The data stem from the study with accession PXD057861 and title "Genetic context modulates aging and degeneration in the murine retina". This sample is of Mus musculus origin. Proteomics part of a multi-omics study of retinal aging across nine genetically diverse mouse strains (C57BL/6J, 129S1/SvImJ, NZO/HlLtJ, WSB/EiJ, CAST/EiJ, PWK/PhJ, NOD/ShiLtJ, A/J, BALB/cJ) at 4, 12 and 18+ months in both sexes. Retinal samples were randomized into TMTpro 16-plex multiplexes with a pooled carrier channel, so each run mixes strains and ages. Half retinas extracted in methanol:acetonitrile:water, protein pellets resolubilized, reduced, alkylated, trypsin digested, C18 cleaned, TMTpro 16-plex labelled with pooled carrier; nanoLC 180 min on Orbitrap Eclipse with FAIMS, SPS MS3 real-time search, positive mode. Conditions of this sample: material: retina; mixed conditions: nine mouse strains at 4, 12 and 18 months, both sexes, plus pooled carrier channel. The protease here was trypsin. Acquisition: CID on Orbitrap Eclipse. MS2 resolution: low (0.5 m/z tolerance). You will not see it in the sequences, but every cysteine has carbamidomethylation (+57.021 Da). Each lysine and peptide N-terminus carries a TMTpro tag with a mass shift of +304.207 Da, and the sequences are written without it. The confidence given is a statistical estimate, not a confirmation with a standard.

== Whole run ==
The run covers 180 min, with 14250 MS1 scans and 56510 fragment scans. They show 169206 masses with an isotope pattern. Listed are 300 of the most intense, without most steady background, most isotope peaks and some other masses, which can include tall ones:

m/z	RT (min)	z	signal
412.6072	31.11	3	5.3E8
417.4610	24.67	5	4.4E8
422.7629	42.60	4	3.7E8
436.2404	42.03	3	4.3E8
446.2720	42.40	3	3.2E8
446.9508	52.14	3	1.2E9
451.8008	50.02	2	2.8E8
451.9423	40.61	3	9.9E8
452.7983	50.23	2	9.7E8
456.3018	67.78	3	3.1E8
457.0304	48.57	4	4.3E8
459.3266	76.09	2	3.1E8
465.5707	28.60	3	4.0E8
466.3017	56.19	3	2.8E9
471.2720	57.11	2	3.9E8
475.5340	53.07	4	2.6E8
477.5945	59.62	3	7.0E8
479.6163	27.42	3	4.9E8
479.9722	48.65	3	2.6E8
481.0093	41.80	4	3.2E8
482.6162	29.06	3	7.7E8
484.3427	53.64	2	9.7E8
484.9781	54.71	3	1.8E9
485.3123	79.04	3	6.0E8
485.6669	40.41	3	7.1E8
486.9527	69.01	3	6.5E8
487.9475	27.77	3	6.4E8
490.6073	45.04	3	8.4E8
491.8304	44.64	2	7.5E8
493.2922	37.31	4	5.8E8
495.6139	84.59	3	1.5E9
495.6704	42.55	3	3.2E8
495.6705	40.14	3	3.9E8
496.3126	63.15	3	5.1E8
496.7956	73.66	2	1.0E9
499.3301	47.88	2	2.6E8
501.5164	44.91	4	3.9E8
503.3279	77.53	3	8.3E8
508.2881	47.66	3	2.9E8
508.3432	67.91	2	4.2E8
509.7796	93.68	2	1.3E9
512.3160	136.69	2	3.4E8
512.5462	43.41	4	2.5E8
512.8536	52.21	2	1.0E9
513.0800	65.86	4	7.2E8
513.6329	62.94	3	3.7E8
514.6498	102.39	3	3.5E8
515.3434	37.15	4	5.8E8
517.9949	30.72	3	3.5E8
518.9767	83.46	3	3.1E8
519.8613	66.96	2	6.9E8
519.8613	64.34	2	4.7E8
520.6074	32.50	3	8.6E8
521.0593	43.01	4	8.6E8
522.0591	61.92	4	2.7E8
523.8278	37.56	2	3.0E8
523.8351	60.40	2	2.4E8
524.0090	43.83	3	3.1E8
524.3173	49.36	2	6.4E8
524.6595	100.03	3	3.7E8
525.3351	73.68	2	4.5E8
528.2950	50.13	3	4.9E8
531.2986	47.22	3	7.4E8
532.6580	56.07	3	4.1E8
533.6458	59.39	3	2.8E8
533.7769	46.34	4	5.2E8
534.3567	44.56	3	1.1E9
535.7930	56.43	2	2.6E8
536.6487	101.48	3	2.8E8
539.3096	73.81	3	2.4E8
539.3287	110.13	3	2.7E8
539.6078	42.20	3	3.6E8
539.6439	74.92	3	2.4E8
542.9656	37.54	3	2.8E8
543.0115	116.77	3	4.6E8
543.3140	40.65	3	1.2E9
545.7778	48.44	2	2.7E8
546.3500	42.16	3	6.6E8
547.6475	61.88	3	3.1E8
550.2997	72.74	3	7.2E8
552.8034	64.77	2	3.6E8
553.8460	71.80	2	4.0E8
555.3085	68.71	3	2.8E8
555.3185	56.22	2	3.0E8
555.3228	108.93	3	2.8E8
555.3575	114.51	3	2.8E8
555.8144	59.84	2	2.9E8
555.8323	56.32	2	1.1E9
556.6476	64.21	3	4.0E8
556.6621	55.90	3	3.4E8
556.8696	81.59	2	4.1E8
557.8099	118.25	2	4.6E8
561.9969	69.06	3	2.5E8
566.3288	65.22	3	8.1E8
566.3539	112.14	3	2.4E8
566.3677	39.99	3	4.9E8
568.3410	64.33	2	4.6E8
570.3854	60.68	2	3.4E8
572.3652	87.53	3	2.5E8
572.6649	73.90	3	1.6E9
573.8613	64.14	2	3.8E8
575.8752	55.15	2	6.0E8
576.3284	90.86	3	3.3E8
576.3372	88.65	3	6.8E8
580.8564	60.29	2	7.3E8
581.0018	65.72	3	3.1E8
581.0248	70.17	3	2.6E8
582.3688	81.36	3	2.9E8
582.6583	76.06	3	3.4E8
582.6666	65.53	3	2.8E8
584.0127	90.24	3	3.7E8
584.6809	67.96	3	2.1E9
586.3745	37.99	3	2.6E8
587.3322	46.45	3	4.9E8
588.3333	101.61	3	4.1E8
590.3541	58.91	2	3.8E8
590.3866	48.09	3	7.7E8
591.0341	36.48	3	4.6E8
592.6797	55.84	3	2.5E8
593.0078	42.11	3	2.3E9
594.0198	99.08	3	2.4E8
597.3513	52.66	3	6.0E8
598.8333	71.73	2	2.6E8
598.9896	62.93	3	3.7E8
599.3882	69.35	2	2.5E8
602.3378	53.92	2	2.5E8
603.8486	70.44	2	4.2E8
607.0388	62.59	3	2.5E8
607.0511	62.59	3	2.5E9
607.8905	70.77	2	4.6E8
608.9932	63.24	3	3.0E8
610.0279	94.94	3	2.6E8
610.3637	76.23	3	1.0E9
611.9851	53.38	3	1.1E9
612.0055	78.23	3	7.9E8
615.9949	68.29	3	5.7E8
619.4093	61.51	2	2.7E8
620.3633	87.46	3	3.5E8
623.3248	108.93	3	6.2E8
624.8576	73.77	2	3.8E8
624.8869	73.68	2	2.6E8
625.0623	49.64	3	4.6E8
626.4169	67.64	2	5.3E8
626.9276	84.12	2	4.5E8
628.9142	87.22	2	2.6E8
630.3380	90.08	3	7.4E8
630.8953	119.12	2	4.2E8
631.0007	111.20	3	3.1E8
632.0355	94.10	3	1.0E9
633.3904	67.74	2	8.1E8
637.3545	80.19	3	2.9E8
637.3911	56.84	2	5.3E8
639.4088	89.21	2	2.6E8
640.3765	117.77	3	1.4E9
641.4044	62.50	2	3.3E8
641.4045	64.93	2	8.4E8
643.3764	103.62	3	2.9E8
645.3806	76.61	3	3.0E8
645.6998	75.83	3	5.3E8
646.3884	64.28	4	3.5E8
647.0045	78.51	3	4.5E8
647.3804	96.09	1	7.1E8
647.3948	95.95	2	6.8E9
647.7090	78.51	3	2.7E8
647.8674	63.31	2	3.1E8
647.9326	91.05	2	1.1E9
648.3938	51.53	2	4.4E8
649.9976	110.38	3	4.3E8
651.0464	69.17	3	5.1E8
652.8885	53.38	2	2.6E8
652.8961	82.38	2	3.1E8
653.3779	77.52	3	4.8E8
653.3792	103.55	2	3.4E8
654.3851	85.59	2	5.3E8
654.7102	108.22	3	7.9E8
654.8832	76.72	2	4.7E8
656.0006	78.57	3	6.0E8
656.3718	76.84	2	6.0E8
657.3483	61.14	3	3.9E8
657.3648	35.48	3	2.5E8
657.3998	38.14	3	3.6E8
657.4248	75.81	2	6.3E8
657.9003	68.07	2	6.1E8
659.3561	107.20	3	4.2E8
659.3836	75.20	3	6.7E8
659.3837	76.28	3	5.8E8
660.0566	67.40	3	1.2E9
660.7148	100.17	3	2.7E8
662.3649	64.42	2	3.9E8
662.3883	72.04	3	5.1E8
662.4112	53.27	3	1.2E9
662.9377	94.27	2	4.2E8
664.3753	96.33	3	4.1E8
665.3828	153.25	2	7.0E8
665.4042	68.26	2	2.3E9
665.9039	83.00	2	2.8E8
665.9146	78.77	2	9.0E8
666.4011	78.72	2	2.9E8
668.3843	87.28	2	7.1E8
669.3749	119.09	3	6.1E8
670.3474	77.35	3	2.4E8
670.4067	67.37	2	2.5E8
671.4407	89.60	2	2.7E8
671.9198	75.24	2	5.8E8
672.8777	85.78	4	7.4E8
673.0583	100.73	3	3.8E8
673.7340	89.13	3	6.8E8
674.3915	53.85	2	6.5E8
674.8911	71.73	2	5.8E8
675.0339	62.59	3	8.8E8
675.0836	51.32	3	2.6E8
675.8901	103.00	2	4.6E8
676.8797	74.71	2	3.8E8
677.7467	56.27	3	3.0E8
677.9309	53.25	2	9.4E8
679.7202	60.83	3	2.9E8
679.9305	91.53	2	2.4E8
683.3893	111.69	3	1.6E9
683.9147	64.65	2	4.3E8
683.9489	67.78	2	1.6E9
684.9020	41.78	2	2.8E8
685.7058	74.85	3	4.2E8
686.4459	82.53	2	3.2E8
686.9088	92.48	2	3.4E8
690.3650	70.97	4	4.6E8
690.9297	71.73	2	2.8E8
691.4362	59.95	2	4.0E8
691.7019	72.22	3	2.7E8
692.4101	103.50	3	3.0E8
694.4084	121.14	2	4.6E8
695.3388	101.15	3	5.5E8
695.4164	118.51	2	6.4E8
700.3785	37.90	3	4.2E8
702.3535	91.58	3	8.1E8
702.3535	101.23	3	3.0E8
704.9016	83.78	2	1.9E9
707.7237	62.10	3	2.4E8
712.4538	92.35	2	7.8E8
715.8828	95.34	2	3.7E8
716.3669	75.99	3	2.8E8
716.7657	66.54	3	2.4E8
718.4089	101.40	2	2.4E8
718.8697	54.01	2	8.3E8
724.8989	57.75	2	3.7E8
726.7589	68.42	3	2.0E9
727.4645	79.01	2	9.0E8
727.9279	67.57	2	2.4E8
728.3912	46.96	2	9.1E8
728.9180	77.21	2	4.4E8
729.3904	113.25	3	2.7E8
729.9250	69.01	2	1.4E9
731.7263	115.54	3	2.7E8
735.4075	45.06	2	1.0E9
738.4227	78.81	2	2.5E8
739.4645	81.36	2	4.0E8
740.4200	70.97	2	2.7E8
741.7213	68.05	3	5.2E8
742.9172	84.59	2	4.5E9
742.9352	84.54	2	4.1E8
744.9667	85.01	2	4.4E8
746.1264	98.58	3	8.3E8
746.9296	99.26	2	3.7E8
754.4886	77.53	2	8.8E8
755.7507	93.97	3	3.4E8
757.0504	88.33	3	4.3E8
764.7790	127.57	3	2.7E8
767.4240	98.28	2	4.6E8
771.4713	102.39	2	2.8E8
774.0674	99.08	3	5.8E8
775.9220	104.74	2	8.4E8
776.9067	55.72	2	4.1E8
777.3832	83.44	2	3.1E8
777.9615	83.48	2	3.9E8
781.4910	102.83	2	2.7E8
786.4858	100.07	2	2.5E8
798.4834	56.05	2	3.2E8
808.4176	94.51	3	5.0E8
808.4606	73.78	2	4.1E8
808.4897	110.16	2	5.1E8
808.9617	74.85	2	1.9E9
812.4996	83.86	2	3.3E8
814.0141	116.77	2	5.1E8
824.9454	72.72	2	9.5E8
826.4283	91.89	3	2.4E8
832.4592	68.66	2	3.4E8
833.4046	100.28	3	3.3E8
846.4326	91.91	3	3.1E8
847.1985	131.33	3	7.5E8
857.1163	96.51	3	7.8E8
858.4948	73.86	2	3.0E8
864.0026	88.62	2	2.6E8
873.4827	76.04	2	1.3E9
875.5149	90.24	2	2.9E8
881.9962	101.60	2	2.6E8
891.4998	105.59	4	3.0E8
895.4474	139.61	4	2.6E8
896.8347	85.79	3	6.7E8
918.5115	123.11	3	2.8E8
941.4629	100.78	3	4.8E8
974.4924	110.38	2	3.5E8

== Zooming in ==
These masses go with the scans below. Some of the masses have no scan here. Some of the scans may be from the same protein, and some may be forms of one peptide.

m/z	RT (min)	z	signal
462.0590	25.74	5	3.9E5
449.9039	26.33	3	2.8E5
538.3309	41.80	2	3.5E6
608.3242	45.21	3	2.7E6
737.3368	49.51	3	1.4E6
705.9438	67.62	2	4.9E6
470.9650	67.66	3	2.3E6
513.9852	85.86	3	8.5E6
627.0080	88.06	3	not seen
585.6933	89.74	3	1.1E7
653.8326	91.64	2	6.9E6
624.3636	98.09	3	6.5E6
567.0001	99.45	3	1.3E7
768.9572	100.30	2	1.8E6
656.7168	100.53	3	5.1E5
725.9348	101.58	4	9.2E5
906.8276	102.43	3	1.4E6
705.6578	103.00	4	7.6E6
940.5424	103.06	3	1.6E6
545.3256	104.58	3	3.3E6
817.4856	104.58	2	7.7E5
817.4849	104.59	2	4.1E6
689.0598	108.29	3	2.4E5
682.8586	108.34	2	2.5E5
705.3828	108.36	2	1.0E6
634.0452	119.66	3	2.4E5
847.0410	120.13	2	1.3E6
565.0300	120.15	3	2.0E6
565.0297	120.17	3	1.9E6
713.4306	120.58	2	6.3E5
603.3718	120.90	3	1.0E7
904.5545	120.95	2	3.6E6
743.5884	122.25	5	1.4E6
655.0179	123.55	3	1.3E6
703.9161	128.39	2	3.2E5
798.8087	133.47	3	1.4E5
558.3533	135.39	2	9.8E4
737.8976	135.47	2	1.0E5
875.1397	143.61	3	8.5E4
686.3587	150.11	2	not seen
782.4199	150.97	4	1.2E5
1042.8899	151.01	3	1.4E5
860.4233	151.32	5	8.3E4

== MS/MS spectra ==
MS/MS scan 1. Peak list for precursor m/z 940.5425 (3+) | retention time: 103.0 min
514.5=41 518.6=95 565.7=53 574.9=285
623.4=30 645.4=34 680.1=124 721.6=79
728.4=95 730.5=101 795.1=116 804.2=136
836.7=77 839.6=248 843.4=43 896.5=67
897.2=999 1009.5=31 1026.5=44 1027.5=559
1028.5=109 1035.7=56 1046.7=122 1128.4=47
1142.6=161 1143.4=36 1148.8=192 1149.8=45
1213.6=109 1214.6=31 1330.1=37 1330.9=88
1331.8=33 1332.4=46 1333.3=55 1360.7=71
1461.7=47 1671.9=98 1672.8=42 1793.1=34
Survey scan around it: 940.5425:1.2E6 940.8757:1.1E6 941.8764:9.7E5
Possible peptides:
#1 KQGLLPLTFADPSDYNK - confident
Matched peaks:
514.5: y6^2
518.6: b4^2
574.9: b5^2
623.4: b6^2
680.1: b7^2
721.6: b8-H2O^2
728.4: y3
730.5: b8^2
795.1: b9-H2O^2
804.2: b9^2
836.7: y12^2
839.6: b10^2
843.4: y4
897.2: b11^2
1009.5: y6-H2O
1027.5: y6
1028.5: y6 13C
1035.7: b4
1046.7: b14^2
1128.4: b15^2
1142.6: y7
1143.4: y7 13C
1148.8: b5
1149.8: b5 13C
1213.6: y8
1214.6: y8 13C
1330.9: a7
1360.7: y9
1461.7: y10
1671.9: y12
1672.8: y12 13C
1793.1: b11

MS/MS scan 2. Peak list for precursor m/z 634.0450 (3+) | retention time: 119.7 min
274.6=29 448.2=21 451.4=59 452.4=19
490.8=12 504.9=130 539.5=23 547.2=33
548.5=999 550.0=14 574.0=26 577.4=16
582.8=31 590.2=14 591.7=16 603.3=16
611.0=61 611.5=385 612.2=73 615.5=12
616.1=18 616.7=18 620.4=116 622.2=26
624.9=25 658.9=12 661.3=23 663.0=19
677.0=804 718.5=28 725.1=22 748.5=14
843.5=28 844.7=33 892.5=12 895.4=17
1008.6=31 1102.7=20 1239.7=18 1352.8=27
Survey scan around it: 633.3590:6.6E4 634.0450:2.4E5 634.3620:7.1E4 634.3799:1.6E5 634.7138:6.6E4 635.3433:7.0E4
Possible peptides:
#1 AMLQFISSGLPK - confident
Matched peaks:
274.6: y2^2
451.4: y1
452.4: y1 13C
504.9: b6^2
539.5: b7-H2O^2
548.5: b7^2 or y2
582.8: b8-H2O^2
611.5: b9-H2O^2
620.4: b3
661.3: y3
677.0: b10^2
718.5: y4
1008.6: b6
1239.7: b9
1352.8: b10

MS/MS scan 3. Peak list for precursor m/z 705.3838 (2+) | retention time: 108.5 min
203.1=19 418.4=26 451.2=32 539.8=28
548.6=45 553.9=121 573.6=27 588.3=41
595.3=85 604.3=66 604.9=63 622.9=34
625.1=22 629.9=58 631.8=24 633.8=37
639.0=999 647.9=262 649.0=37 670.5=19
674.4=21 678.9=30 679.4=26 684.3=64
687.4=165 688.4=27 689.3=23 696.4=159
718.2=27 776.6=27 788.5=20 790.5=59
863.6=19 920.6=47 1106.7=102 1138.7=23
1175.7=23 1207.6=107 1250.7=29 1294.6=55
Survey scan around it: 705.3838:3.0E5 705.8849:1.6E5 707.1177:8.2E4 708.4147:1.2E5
Possible peptides:
#1 LTGSLSGWTSP - confident
Matched peaks:
203.1: y2
418.4: b1
696.4: p-H2O^2
776.6: b5
863.6: b6
920.6: b7
1106.7: b8
1207.6: b9
1294.6: b10

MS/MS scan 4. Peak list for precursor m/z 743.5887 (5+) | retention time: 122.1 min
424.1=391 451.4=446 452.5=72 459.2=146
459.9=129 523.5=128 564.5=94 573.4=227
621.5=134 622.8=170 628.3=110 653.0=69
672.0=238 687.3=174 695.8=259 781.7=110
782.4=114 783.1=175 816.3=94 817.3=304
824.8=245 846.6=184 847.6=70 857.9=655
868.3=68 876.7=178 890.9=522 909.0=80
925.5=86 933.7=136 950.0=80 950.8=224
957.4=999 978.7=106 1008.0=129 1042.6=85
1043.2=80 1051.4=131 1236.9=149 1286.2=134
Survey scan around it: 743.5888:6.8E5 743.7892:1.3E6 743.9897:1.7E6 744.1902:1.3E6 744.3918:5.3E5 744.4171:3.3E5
Possible peptides:
#1 FMEYPHFPPLSTFGGAEEEVVQAPQGIK - confident
Matched peaks:
424.1: y5^2 or a1
451.4: y1
523.5: y7^2
564.5: y2
621.5: y3
816.3: y12^2
846.6: y5
847.6: y5 13C
876.7: b12^2
950.0: b13^2
978.7: b14^2
1042.6: b16^2

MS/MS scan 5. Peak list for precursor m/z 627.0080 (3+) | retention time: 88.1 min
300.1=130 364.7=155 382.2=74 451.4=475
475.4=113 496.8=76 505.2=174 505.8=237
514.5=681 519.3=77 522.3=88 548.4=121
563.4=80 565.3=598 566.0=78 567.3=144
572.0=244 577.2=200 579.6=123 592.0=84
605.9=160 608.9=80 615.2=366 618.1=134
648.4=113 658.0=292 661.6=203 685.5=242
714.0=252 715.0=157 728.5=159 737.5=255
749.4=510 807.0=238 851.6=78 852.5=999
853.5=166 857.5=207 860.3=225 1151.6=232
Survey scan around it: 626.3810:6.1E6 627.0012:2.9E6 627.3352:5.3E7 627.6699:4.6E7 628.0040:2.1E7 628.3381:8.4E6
Compared with scan 1, the neutral mass is about 940.60 Da lighter. Recurring here: that scan's y3 and y6^2. Shifted by that mass, divided by the ion's charge: scan 1's b11 to 852.5 (b5 here), b15^2 to 658.0 (b9^2 here).
Possible peptides:
#1 LTFADPSDYNK - confident
Matched peaks:
364.7: y3^2
451.4: y1
475.4: b6^2
514.5: y6^2
548.4: y2-NH3
565.3: y2
567.3: b8-H2O^2
572.0: y7^2
648.4: b3-H2O
658.0: b9^2
728.5: y3
737.5: b4
852.5: b5
853.5: b5 13C
1151.6: b8

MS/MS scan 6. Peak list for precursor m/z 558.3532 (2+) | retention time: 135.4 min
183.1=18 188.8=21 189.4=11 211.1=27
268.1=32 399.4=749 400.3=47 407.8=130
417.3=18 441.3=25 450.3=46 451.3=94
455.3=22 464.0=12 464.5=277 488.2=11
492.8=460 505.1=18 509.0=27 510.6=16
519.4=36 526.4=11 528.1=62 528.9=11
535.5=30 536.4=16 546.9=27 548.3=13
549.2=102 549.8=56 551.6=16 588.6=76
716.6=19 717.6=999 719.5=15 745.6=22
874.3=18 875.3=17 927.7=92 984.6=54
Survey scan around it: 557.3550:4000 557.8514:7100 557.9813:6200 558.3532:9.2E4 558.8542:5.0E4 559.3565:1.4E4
Possible peptides:
#1 GLLEPLGL - confident
Matched peaks:
399.4: y4
400.3: y4 13C
549.2: p-H2O^2
588.6: b3
717.6: b4
927.7: b6
984.6: b7

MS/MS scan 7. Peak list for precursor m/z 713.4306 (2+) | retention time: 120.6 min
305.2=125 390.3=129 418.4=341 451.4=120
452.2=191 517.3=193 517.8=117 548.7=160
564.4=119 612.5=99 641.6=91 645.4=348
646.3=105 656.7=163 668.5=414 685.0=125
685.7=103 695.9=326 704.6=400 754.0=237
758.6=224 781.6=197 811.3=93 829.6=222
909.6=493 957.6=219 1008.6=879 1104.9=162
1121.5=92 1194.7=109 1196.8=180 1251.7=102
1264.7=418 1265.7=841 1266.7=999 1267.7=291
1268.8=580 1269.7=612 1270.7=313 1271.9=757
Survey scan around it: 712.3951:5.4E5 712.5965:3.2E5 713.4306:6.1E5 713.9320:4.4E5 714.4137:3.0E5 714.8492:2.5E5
Possible peptides:
#1 LVQIAQFFR - confident
Matched peaks:
305.2: y2-NH3
390.3: a1
418.4: b1
451.4: y3-H2O
452.2: y3-NH3
517.3: b2
645.4: b3
646.3: b3 13C
668.5: y5
704.6: p-H2O^2
758.6: b4
781.6: y6
829.6: b5
909.6: y7
957.6: b6
1008.6: y8
1104.9: b7
1251.7: b8

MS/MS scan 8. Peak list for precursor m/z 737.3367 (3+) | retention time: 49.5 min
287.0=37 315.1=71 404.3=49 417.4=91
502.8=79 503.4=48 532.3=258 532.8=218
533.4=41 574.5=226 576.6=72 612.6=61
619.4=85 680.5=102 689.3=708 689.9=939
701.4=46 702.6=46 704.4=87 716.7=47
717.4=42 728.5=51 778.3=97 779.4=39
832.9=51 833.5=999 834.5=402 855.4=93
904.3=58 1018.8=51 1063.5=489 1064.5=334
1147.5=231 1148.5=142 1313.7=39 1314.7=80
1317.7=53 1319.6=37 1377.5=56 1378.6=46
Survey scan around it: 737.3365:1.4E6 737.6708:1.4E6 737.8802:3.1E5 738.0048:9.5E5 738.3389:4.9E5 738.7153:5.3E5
Possible peptides:
#1 AAEQEPGCPGMCDVQTR - confident
Matched peaks:
404.3: y3
417.4: b5^2
503.4: y4
532.3: y9^2
574.5: b8^2
680.5: y12-H2O^2
689.3: y12^2
704.4: b4
778.3: y6
779.4: y6 13C
833.5: b5
834.5: b5 13C
1063.5: y9
1064.5: y9 13C
1147.5: b8
1148.5: b8 13C
1377.5: y12
1378.6: y12 13C

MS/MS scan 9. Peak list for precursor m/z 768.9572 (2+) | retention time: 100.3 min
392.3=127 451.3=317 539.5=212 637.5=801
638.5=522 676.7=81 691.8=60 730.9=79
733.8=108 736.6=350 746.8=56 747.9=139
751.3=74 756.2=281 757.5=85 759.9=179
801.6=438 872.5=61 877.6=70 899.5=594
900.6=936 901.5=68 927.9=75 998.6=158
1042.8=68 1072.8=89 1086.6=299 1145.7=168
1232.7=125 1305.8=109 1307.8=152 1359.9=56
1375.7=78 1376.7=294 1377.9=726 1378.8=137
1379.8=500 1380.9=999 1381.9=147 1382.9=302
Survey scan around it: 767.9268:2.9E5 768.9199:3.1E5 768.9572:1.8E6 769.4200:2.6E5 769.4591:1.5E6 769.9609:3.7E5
Possible peptides:
#1 SFVYVWK - confident
Matched peaks:
392.3: b1
451.3: y1
539.5: b2
637.5: y2
736.6: y3
759.9: p-H2O^2
801.6: b4
872.5: a5
899.5: y4
900.6: b5
901.5: b5 13C
998.6: y5
1086.6: b6
1145.7: y6

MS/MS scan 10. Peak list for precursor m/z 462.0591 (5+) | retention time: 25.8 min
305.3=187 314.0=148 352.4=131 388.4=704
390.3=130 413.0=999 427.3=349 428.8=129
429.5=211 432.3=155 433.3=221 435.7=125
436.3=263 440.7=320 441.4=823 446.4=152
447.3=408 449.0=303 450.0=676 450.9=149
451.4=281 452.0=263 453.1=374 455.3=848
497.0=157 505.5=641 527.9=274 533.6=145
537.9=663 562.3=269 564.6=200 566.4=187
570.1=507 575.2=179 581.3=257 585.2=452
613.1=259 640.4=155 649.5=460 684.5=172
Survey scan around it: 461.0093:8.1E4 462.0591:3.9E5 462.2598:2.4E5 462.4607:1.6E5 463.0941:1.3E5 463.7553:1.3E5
Possible peptides:
#1 SKGQENDHVHDK - confident
Matched peaks:
352.4: y3^2 or y6^3
413.0: b2^2
433.3: y1-H2O or y8^3
441.4: b3^2
451.4: y1
505.5: b4^2
527.9: y6^2
566.4: y2
570.1: b5^2
585.2: y7^2
649.5: y8^2
684.5: b7^2

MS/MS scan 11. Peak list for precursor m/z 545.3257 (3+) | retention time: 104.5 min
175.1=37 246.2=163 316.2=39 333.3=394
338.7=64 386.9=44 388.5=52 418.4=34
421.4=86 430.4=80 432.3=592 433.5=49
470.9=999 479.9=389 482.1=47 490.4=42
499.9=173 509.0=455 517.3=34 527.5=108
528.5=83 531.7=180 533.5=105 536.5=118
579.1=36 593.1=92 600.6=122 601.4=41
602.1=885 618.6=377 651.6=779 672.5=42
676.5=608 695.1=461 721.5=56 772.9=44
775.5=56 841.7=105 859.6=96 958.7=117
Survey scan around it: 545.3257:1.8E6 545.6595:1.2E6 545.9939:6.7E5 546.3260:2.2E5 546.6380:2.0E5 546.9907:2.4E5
Possible peptides:
#1 LLSPGSVMLVSAR - confident
Matched peaks:
175.1: y1
246.2: y2
316.2: y3-NH3
333.3: y3
338.7: y6^2
386.9: b5^2
388.5: y7^2
418.4: b1
421.4: b6-H2O^2
430.4: b6^2
432.3: y4
433.5: y4 13C
470.9: b7-H2O^2
479.9: b7^2
499.9: y10-H2O^2
509.0: y10^2
527.5: y5-H2O
536.5: b8-H2O^2
593.1: b9-H2O^2
600.6: b3-H2O or y12-NH3^2
602.1: b9^2
618.6: b3
651.6: b10^2
676.5: y6
695.1: b11^2
721.5: b12-H2O^2
775.5: y7
841.7: b6-H2O
859.6: b6
958.7: b7

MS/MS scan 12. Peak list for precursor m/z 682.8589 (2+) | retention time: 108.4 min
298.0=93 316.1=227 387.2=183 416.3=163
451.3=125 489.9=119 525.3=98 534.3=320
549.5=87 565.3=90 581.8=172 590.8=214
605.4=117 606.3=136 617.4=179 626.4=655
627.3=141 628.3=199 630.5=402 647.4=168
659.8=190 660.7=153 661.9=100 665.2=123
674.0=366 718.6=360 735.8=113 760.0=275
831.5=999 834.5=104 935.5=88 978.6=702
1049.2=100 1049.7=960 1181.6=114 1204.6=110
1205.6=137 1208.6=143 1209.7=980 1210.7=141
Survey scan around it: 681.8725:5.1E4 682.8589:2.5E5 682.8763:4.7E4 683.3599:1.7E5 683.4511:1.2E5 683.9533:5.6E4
Possible peptides:
#1 NWLLFACH - confident
Matched peaks:
316.1: y2
387.2: y3
534.3: y4
605.4: b2
647.4: y5
674.0: p-H2O^2
718.6: b3
831.5: b4
978.6: b5
1049.7: b6
1209.7: b7
1210.7: b7 13C

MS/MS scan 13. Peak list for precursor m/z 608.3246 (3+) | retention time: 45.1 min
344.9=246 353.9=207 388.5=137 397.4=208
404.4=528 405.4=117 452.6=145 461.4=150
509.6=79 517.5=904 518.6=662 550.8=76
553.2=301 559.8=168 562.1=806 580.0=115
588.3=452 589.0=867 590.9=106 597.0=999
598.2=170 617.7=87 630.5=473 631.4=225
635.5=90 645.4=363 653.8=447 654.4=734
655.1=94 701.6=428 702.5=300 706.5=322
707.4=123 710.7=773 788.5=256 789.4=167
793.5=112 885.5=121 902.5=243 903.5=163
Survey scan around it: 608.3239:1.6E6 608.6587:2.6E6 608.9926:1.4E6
Possible peptides:
#1 AASTASQNSAIINDR - confident
Matched peaks:
404.4: y3
405.4: y3 13C
461.4: b7^2
509.6: b8-H2O^2
517.5: y4
562.1: b9^2
630.5: y5
631.4: y5 13C
635.5: b4
645.4: y12^2
653.8: b11^2
701.6: y6
706.5: b5
707.4: b5 13C
710.7: b12^2
788.5: y7
789.4: y7 13C
793.5: b6
902.5: y8
903.5: y8 13C

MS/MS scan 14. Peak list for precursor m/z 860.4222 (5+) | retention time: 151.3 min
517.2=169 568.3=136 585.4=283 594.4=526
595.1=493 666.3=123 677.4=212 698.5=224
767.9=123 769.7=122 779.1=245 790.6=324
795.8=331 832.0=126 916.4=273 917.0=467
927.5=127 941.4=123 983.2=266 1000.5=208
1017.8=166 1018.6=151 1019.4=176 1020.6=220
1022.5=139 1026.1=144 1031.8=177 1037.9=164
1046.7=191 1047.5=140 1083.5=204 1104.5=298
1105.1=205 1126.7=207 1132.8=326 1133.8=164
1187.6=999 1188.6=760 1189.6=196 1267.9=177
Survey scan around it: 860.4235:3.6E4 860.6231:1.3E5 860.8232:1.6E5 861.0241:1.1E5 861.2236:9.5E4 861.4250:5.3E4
Possible peptides:
#1 TLSAISSSTDPTSYDGFGPFMPGFETIPYNDLPALER - probable
Matched peaks:
568.3: y5-NH3
585.4: y5
594.4: y10^2
677.4: b4
698.5: y6
790.6: b5
927.5: y8
1046.7: b18^2 or y18-H2O^2
1104.5: y19^2
1132.8: y20^2
1187.6: y10
1188.6: y10 13C

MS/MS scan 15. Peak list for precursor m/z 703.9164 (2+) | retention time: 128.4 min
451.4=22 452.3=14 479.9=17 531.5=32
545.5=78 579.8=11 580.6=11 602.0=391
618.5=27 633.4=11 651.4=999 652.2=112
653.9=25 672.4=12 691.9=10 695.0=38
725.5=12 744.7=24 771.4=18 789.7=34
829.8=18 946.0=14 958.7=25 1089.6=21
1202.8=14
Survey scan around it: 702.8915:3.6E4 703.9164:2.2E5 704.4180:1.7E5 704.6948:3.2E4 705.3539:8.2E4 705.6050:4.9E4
Possible peptides:
#1 LLSPGSVMLVS - probable
Matched peaks:
531.5: b2
618.5: b3
695.0: p-H2O^2
744.7: a5
789.7: y8
958.7: b7
1089.6: b8
1202.8: b9

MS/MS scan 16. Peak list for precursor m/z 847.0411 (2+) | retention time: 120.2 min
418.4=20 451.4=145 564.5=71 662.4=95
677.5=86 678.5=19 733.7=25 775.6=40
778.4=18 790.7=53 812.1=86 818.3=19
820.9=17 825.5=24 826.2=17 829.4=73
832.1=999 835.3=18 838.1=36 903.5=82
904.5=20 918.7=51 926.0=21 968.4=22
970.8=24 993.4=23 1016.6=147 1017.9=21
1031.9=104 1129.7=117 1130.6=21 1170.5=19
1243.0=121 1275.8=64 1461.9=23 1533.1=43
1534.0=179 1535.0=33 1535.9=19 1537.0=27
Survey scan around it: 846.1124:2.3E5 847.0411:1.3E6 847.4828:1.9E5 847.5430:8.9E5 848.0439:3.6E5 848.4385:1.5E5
Possible peptides:
#1 LEDLQILIK - confident
Matched peaks:
418.4: b1
451.4: y1
564.5: y2
662.4: b3
677.5: y3
678.5: y3 13C
775.6: b4
790.7: y4
838.1: p-H2O^2
903.5: b5
904.5: b5 13C
918.7: y5
1016.6: b6
1031.9: y6
1129.7: b7
1130.6: b7 13C
1243.0: b8
1275.8: y8

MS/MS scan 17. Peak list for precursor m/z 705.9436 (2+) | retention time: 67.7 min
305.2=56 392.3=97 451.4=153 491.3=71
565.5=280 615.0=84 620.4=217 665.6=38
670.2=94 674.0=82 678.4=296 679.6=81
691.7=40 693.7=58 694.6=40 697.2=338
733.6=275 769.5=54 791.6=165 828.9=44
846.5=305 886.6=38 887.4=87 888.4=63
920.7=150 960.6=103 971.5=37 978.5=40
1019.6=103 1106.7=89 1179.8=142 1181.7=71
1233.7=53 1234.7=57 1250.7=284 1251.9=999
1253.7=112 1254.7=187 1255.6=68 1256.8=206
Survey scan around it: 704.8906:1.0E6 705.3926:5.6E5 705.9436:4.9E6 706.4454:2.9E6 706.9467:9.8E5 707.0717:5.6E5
Possible peptides:
#1 SVEIINK - confident
Matched peaks:
392.3: b1
451.4: y1
491.3: b2
565.5: y2
620.4: b3
678.4: y3
679.6: y3 13C
697.2: p-H2O^2
733.6: b4
791.6: y4
846.5: b5
920.7: y5
960.6: b6
1019.6: y6

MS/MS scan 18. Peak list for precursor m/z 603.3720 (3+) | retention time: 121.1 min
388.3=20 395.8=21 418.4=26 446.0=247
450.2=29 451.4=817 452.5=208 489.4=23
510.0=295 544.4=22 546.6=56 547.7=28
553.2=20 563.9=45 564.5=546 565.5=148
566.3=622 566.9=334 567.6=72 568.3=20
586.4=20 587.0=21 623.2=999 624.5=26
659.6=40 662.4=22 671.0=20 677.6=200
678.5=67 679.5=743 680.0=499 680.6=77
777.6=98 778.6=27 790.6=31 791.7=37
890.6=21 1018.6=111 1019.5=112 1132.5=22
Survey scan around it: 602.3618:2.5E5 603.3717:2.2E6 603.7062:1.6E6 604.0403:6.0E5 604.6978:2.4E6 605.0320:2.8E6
Against scan 16, this peptide measures about 115.03 Da heavier. Shared peaks include scan 16's y1, y2, y3 and y4. Moved by the same mass: scan 16's b3 to 777.6 (b4 here), b4 to 890.6 (b5 here), b5 to 1018.6 (b6 here).
Possible peptides:
#1 DLEDLQILIK - confident
Matched peaks:
395.8: y4^2
446.0: b5^2
451.4: y1
452.5: y1 13C
510.0: b6^2
546.6: y2-H2O
564.5: y2
565.5: y2 13C
566.3: b7^2
623.2: b8^2
659.6: y3-H2O
662.4: b3
677.6: y3
678.5: y3 13C
679.5: b9^2
777.6: b4
778.6: b4 13C
790.6: y4
890.6: b5
1018.6: b6

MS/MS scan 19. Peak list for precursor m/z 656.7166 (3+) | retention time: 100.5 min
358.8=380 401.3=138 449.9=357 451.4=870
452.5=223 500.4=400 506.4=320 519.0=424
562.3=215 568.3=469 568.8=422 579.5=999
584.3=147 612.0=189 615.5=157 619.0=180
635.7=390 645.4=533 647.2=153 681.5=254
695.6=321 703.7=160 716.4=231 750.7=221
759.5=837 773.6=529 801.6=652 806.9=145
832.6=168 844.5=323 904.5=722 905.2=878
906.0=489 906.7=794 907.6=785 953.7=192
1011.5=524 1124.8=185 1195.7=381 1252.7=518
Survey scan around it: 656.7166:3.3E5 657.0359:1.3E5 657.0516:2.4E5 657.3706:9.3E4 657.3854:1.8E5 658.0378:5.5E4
Possible peptides:
#1 YFWPLLAGHQK - confident
Matched peaks:
358.8: y3^2
401.3: b3^2
451.4: y1
452.5: y1 13C
506.4: b5^2
579.5: y2
584.3: y8^2
615.5: b2
695.6: b9^2
716.4: y3
750.7: b10-H2O^2 or y10^2
759.5: b10^2
773.6: y4
801.6: b3
844.5: y5
1011.5: b5
1124.8: b6
1195.7: b7
1252.7: b8

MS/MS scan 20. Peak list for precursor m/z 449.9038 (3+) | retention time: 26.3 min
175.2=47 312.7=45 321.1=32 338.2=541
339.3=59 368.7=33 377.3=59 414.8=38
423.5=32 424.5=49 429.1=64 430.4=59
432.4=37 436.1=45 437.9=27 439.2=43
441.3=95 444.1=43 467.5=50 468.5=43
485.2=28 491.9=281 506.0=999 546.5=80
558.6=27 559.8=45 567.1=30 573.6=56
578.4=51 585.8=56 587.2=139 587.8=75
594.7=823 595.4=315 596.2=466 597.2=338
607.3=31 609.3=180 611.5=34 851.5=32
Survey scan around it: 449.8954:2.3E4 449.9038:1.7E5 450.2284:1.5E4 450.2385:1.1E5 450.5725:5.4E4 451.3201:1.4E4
Possible peptides:
#1 YREQEYR - confident
Matched peaks:
175.2: y1
338.2: y2
377.3: b3^2
467.5: y3
506.0: b5^2
587.2: b6^2
595.4: y4

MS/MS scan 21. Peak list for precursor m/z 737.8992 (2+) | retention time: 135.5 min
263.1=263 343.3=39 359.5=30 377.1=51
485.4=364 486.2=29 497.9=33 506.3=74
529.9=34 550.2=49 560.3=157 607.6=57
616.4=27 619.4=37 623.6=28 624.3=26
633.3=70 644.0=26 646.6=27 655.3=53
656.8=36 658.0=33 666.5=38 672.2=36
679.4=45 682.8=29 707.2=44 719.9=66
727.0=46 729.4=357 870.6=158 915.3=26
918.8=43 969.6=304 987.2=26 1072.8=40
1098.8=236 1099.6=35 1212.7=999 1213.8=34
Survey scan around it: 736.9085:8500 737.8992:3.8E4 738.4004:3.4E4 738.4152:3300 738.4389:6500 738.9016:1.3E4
Possible peptides:
#1 VGVFYVENPF - confident
Matched peaks:
263.1: y2
377.1: y3
506.3: y4
560.3: b3
679.4: a4
870.6: b5
915.3: y7
969.6: b6
1098.8: b7
1212.7: b8
1213.8: b8 13C

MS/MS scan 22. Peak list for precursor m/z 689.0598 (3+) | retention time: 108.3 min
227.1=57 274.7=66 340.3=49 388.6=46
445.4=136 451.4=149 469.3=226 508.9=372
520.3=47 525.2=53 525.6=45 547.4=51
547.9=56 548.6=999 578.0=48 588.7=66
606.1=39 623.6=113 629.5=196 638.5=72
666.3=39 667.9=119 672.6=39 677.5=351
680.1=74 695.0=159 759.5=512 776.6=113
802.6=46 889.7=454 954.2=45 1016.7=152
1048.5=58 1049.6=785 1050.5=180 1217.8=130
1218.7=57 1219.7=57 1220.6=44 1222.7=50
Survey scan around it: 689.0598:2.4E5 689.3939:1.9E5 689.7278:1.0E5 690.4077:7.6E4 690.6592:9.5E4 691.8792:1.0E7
Possible peptides:
#1 PNIFLCPEIEPK - confident
Matched peaks:
445.4: b5^2
451.4: y1
508.9: y6^2
525.6: b6^2
548.6: y2
629.5: b3
638.5: b8^2
677.5: y3
695.0: b9^2
759.5: b10^2
776.6: b4
889.7: b5
1016.7: y6
1049.6: b6
1050.5: b6 13C

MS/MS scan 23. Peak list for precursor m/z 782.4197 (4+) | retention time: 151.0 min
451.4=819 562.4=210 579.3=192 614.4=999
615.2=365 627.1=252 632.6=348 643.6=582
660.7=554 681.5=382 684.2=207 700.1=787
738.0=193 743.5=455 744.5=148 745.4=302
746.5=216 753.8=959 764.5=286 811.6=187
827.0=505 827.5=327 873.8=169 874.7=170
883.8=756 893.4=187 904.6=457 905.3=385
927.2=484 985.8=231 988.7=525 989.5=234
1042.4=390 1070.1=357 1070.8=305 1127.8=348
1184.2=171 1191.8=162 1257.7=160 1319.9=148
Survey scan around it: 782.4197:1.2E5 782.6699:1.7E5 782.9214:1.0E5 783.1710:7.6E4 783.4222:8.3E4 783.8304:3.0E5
Possible peptides:
#1 TLLLQDPAYWFLSDESSLEYK - confident
Matched peaks:
451.4: y1
614.4: y2
615.2: y2 13C
632.6: b3
681.5: y9^2
738.0: y10^2
743.5: y3
744.5: y3 13C
745.4: b4
753.8: b10^2
811.6: y11^2
827.0: b11^2
873.8: b5
874.7: b12-H2O^2
883.8: b12^2
904.6: y12^2
927.2: b13^2
985.8: y13^2
988.7: b6
989.5: b6 13C
1070.1: y15^2
1127.8: y16^2
1191.8: y17^2
1319.9: b9

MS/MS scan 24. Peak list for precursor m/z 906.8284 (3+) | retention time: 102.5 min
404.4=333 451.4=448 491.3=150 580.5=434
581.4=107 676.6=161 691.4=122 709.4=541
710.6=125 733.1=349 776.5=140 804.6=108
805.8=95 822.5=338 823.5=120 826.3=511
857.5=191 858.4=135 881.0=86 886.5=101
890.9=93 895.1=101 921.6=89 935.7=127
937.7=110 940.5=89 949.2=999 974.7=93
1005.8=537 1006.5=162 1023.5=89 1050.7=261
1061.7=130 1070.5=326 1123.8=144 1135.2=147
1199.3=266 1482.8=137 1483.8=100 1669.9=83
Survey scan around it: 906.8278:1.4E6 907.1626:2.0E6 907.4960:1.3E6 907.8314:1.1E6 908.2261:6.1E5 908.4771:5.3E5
Possible peptides:
#1 VSPGPDPGEQTLSVEVLEEK - confident
Matched peaks:
404.4: b1
451.4: y1
491.3: b2
580.5: y2
581.4: y2 13C
676.6: b11-H2O^2
691.4: y3-H2O
709.4: y3
710.6: y3 13C
733.1: b12-H2O^2
776.5: b13-H2O^2
804.6: y4-H2O
822.5: y4
823.5: y4 13C
826.3: b14-H2O^2
857.5: b6
858.4: b6 13C
921.6: y5
949.2: b16^2
1005.8: b17^2
1050.7: y6
1070.5: b18^2
1482.8: b12
1483.8: b12 13C

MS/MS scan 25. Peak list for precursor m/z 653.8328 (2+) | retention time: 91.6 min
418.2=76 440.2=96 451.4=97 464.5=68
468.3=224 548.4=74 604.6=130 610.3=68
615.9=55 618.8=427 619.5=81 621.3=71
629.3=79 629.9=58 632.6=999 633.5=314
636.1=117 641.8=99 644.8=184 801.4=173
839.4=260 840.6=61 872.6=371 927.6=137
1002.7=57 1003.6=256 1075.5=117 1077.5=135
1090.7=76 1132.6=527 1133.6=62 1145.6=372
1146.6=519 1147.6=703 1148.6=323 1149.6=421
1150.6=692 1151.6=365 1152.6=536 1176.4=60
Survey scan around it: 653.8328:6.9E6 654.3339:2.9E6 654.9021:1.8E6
Possible peptides:
#1 YWFAMER - probable
Matched peaks:
418.2: y3-NH3
440.2: a1
468.3: b1
644.8: p-H2O^2
801.4: b3
839.4: y6
840.6: y6 13C
872.6: b4
1003.6: b5
1132.6: b6
1133.6: b6 13C

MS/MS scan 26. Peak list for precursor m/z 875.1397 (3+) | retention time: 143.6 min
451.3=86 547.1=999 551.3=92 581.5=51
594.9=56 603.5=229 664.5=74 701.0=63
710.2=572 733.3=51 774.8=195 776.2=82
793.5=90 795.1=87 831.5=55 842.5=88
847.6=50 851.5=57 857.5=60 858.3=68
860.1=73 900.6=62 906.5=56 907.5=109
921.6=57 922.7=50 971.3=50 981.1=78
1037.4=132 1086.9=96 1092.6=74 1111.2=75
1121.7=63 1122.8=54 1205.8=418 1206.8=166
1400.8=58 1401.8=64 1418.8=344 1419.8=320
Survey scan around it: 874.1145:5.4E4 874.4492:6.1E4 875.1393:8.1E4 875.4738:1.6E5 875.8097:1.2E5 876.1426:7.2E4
Possible peptides:
#1 IEVGAFNGLPSLNTLELFDNR - confident
Matched peaks:
547.1: b8^2
551.3: y4
603.5: b9^2
664.5: y5
701.0: y12-H2O^2
710.2: y12^2
793.5: y6
795.1: y14^2
906.5: y7
907.5: b15-H2O^2 or b15-NH3^2
921.6: b6
1037.4: b17^2
1092.6: b8
1121.7: y9
1122.8: y9 13C
1205.8: b9
1206.8: b9 13C
1400.8: y12-H2O
1401.8: y12-NH3
1418.8: y12
1419.8: y12 13C

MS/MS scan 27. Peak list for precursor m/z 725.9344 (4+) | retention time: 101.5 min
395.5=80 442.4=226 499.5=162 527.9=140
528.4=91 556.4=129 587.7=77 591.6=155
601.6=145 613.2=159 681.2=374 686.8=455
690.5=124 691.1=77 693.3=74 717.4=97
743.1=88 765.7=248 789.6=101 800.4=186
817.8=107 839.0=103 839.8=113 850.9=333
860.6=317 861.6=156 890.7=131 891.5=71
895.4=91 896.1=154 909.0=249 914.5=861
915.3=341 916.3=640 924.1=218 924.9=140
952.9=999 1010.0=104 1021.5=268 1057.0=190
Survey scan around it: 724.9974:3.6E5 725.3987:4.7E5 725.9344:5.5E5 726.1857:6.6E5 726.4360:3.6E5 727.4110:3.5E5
Possible peptides:
#1 TANVVAHGFTNLFILDKK - confident
Matched peaks:
442.4: y2^2
499.5: b7^2
527.9: b8^2
556.4: y4^2
601.6: b9^2
613.2: y5^2
681.2: y12^3
686.8: y6^2
690.5: b4
743.1: y7^2
765.7: b12^2
789.6: b5
817.8: b17^3
839.0: b13^2
850.9: y9^2
860.6: b6
861.6: b6 13C
895.4: b14^2
915.3: y10-H2O^2
924.1: y10^2
952.9: y11^2
1010.0: b16^2
1021.5: y12^2
1057.0: y13^2

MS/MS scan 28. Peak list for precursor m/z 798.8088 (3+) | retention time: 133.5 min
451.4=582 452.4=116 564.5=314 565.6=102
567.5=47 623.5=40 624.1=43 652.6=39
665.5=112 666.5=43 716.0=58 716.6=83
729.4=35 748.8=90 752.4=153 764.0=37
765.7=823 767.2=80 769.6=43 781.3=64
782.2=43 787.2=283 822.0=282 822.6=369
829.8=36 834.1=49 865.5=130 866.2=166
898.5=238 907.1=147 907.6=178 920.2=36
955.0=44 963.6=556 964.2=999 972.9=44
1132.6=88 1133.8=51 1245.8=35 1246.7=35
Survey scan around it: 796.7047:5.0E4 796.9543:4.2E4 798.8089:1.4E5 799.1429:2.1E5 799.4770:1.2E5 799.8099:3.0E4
Possible peptides:
#1 VLTGNDEVIGQVLSTLK - confident
Matched peaks:
451.4: y1
452.4: y1 13C
564.5: y2
565.6: y2 13C
665.5: y3
666.5: y3 13C
716.0: b11^2
752.4: y4
765.7: b12^2
822.0: b13^2
865.5: y5
907.1: b15-H2O^2
963.6: b16-H2O^2
1132.6: b8
1133.8: b8 13C

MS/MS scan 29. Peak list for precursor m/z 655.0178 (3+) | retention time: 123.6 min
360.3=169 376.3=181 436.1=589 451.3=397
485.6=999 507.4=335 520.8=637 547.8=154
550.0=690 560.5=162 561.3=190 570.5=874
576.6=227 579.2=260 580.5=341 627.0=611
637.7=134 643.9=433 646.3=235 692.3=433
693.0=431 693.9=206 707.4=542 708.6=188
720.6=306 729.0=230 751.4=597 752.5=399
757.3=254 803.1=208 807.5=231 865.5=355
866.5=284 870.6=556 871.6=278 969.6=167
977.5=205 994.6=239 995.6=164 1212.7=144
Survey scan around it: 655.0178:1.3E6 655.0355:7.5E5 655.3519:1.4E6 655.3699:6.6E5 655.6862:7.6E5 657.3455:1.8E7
Compared with scan 21, this peptide measures about 488.25 Da heavier. Shared peaks include that scan's b3, b5, b6 and b8. Shifted by that mass: scan 21's y2 to 751.4 (y6 here), y3 to 865.5 (y7 here), y4 to 994.6 (y8 here).
Possible peptides:
#1 VGVFYVENPFFGQR - confident
Matched peaks:
360.3: y3
376.3: y6^2 or a1
507.4: y4
547.8: y9^2
550.0: b7^2
560.5: b3
646.3: b9-H2O^2
707.4: b4
708.6: b4 13C
729.0: b10^2
751.4: y6
865.5: y7
870.6: b5
871.6: b5 13C
969.6: b6
977.5: y8-NH3
994.6: y8
995.6: y8 13C
1212.7: b8

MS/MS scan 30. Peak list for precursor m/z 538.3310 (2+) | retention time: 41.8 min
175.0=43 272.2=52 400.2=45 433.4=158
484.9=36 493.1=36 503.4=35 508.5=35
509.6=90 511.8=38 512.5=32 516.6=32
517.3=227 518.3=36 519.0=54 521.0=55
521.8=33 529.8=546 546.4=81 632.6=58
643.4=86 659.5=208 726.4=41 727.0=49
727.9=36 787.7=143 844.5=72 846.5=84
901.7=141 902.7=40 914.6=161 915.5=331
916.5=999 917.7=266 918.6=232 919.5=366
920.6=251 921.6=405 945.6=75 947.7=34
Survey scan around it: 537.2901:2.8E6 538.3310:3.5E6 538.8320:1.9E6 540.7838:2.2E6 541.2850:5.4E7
Possible peptides:
#1 QLIQGGR - confident
Matched peaks:
175.0: y1
272.2: y3-NH3
400.2: y4-NH3
433.4: b1
546.4: b2
643.4: y6
659.5: b3
787.7: b4
844.5: b5
901.7: b6
902.7: b6 13C

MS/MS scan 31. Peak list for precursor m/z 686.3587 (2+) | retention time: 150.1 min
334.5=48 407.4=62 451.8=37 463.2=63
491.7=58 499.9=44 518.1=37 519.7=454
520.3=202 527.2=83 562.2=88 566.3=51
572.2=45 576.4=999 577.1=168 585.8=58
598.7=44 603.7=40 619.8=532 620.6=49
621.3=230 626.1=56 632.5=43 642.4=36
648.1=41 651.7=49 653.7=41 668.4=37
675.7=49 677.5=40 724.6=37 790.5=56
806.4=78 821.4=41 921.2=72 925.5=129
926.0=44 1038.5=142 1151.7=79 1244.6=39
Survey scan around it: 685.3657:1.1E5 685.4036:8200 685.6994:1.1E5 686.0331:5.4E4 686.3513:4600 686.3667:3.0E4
Possible peptides:
#1 FNPFDLISD - probable
Matched peaks:
562.2: y5
566.3: b2
677.5: p-H2O^2
806.4: y7
925.5: b5
1038.5: b6
1151.7: b7

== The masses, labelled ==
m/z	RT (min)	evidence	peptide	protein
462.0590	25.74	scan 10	SKGQENDHVHDK	Ppig
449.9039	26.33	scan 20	YREQEYR	Ppig
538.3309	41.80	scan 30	QLIQGGR	Mpc1
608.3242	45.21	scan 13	AASTASQNSAIINDR	Cngb1
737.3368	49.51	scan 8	AAEQEPGCPGMCDVQTR	a variant or close relative of Cngb1
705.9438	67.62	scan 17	SVEIINK	Oat (or a close relative)
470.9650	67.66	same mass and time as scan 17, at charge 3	SVEIINK	Oat (or a close relative)
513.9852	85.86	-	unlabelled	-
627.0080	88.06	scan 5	LTFADPSDYNK	Aco2
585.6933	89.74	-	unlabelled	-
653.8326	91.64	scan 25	YWFAMER	Atp6ap1
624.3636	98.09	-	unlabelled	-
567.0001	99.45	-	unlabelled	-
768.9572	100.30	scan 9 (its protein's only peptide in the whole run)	SFVYVWK	Pmel (rests on one peptide)
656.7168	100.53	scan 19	YFWPLLAGHQK	Lrpprc
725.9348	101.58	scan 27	TANVVAHGFTNLFILDKK	Cngb1
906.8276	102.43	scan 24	VSPGPDPGEQTLSVEVLEEK	Cngb1
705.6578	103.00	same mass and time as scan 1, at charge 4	KQGLLPLTFADPSDYNK	Aco2
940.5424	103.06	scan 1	KQGLLPLTFADPSDYNK	Aco2
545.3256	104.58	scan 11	LLSPGSVMLVSAR	Spr
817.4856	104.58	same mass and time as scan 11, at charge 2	LLSPGSVMLVSAR	Spr
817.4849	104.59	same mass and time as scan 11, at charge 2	LLSPGSVMLVSAR	Spr
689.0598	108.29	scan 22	PNIFLCPEIEPK	Smarcc2
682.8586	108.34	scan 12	NWLLFACH	Mpc1
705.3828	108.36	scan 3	LTGSLSGWTSP	Aco2
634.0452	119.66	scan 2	AMLQFISSGLPK	Aco2
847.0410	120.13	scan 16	LEDLQILIK	Aco2
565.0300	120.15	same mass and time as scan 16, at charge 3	LEDLQILIK	Aco2
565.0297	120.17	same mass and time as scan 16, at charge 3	LEDLQILIK	Aco2
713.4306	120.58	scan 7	LVQIAQFFR	Engase
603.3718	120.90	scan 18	DLEDLQILIK	Aco2
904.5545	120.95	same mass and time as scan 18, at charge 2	DLEDLQILIK	Aco2
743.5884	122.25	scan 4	FMEYPHFPPLSTFGGAEEEVVQAPQGIK	Lbhd1
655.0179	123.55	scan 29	VGVFYVENPFFGQR	Padi2
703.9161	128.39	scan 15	LLSPGSVMLVS	Spr
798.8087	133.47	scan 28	VLTGNDEVIGQVLSTLK	Atp6ap1
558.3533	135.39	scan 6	GLLEPLGL	Padi2 (or a close relative)
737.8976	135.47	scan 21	VGVFYVENPF	Padi2
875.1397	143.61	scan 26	IEVGAFNGLPSLNTLELFDNR	Lrrc4b
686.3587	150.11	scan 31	FNPFDLISD	Pclo
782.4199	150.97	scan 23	TLLLQDPAYWFLSDESSLEYK	Sugp2
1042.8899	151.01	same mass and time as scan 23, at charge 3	TLLLQDPAYWFLSDESSLEYK	Sugp2
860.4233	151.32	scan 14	TLSAISSSTDPTSYDGFGPFMPGFETIPYNDLPALER	Oat

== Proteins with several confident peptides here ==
- Scans 1, 2, 3, 5, 16 and 18: 6 peptides of Aconitate hydratase, mitochondrial (Aco2, Q99KI0). These scans cover residues 106-117, 234-244, 578-587 and 701-717 of its 780 residues.
- Scans 6, 21 and 29: 3 peptides of Protein-arginine deiminase type-2 (Padi2, Q08642). These scans cover residues 220-233 and 628-635 of its 673 residues. 1 of the peptides could also come from a close relative.
- Scans 8, 13, 24 and 27: 4 peptides of Cyclic nucleotide-gated channel beta-1 (Cngb1, E1AZ71) or of its close relatives.
- Scans 10 and 20: 2 peptides of Peptidyl-prolyl cis-trans isomerase G (Ppig, A2AR02). These scans cover residues 592-598 and 723-734 of its 752 residues.
- Scans 11 and 15: 2 peptides of Sepiapterin reductase (Spr, Q64105). These scans cover residues 31-43 of its 261 residues.
- Scans 12 and 30: 2 peptides of Mitochondrial pyruvate carrier 1 (Mpc1, P63030). These scans cover residues 77-84 and 91-97 of its 109 residues.
- Scans 14 and 17: 2 peptides of Ornithine aminotransferase, mitochondrial (Oat, P29758). These scans cover residues 181-217 and 428-434 of its 439 residues. 1 of the peptides could also come from a close relative.
- Scans 25 and 28: 2 peptides of V-type proton ATPase subunit S1 (Atp6ap1, Q9R1Q9). These scans cover residues 189-205 and 332-338 of its 463 residues.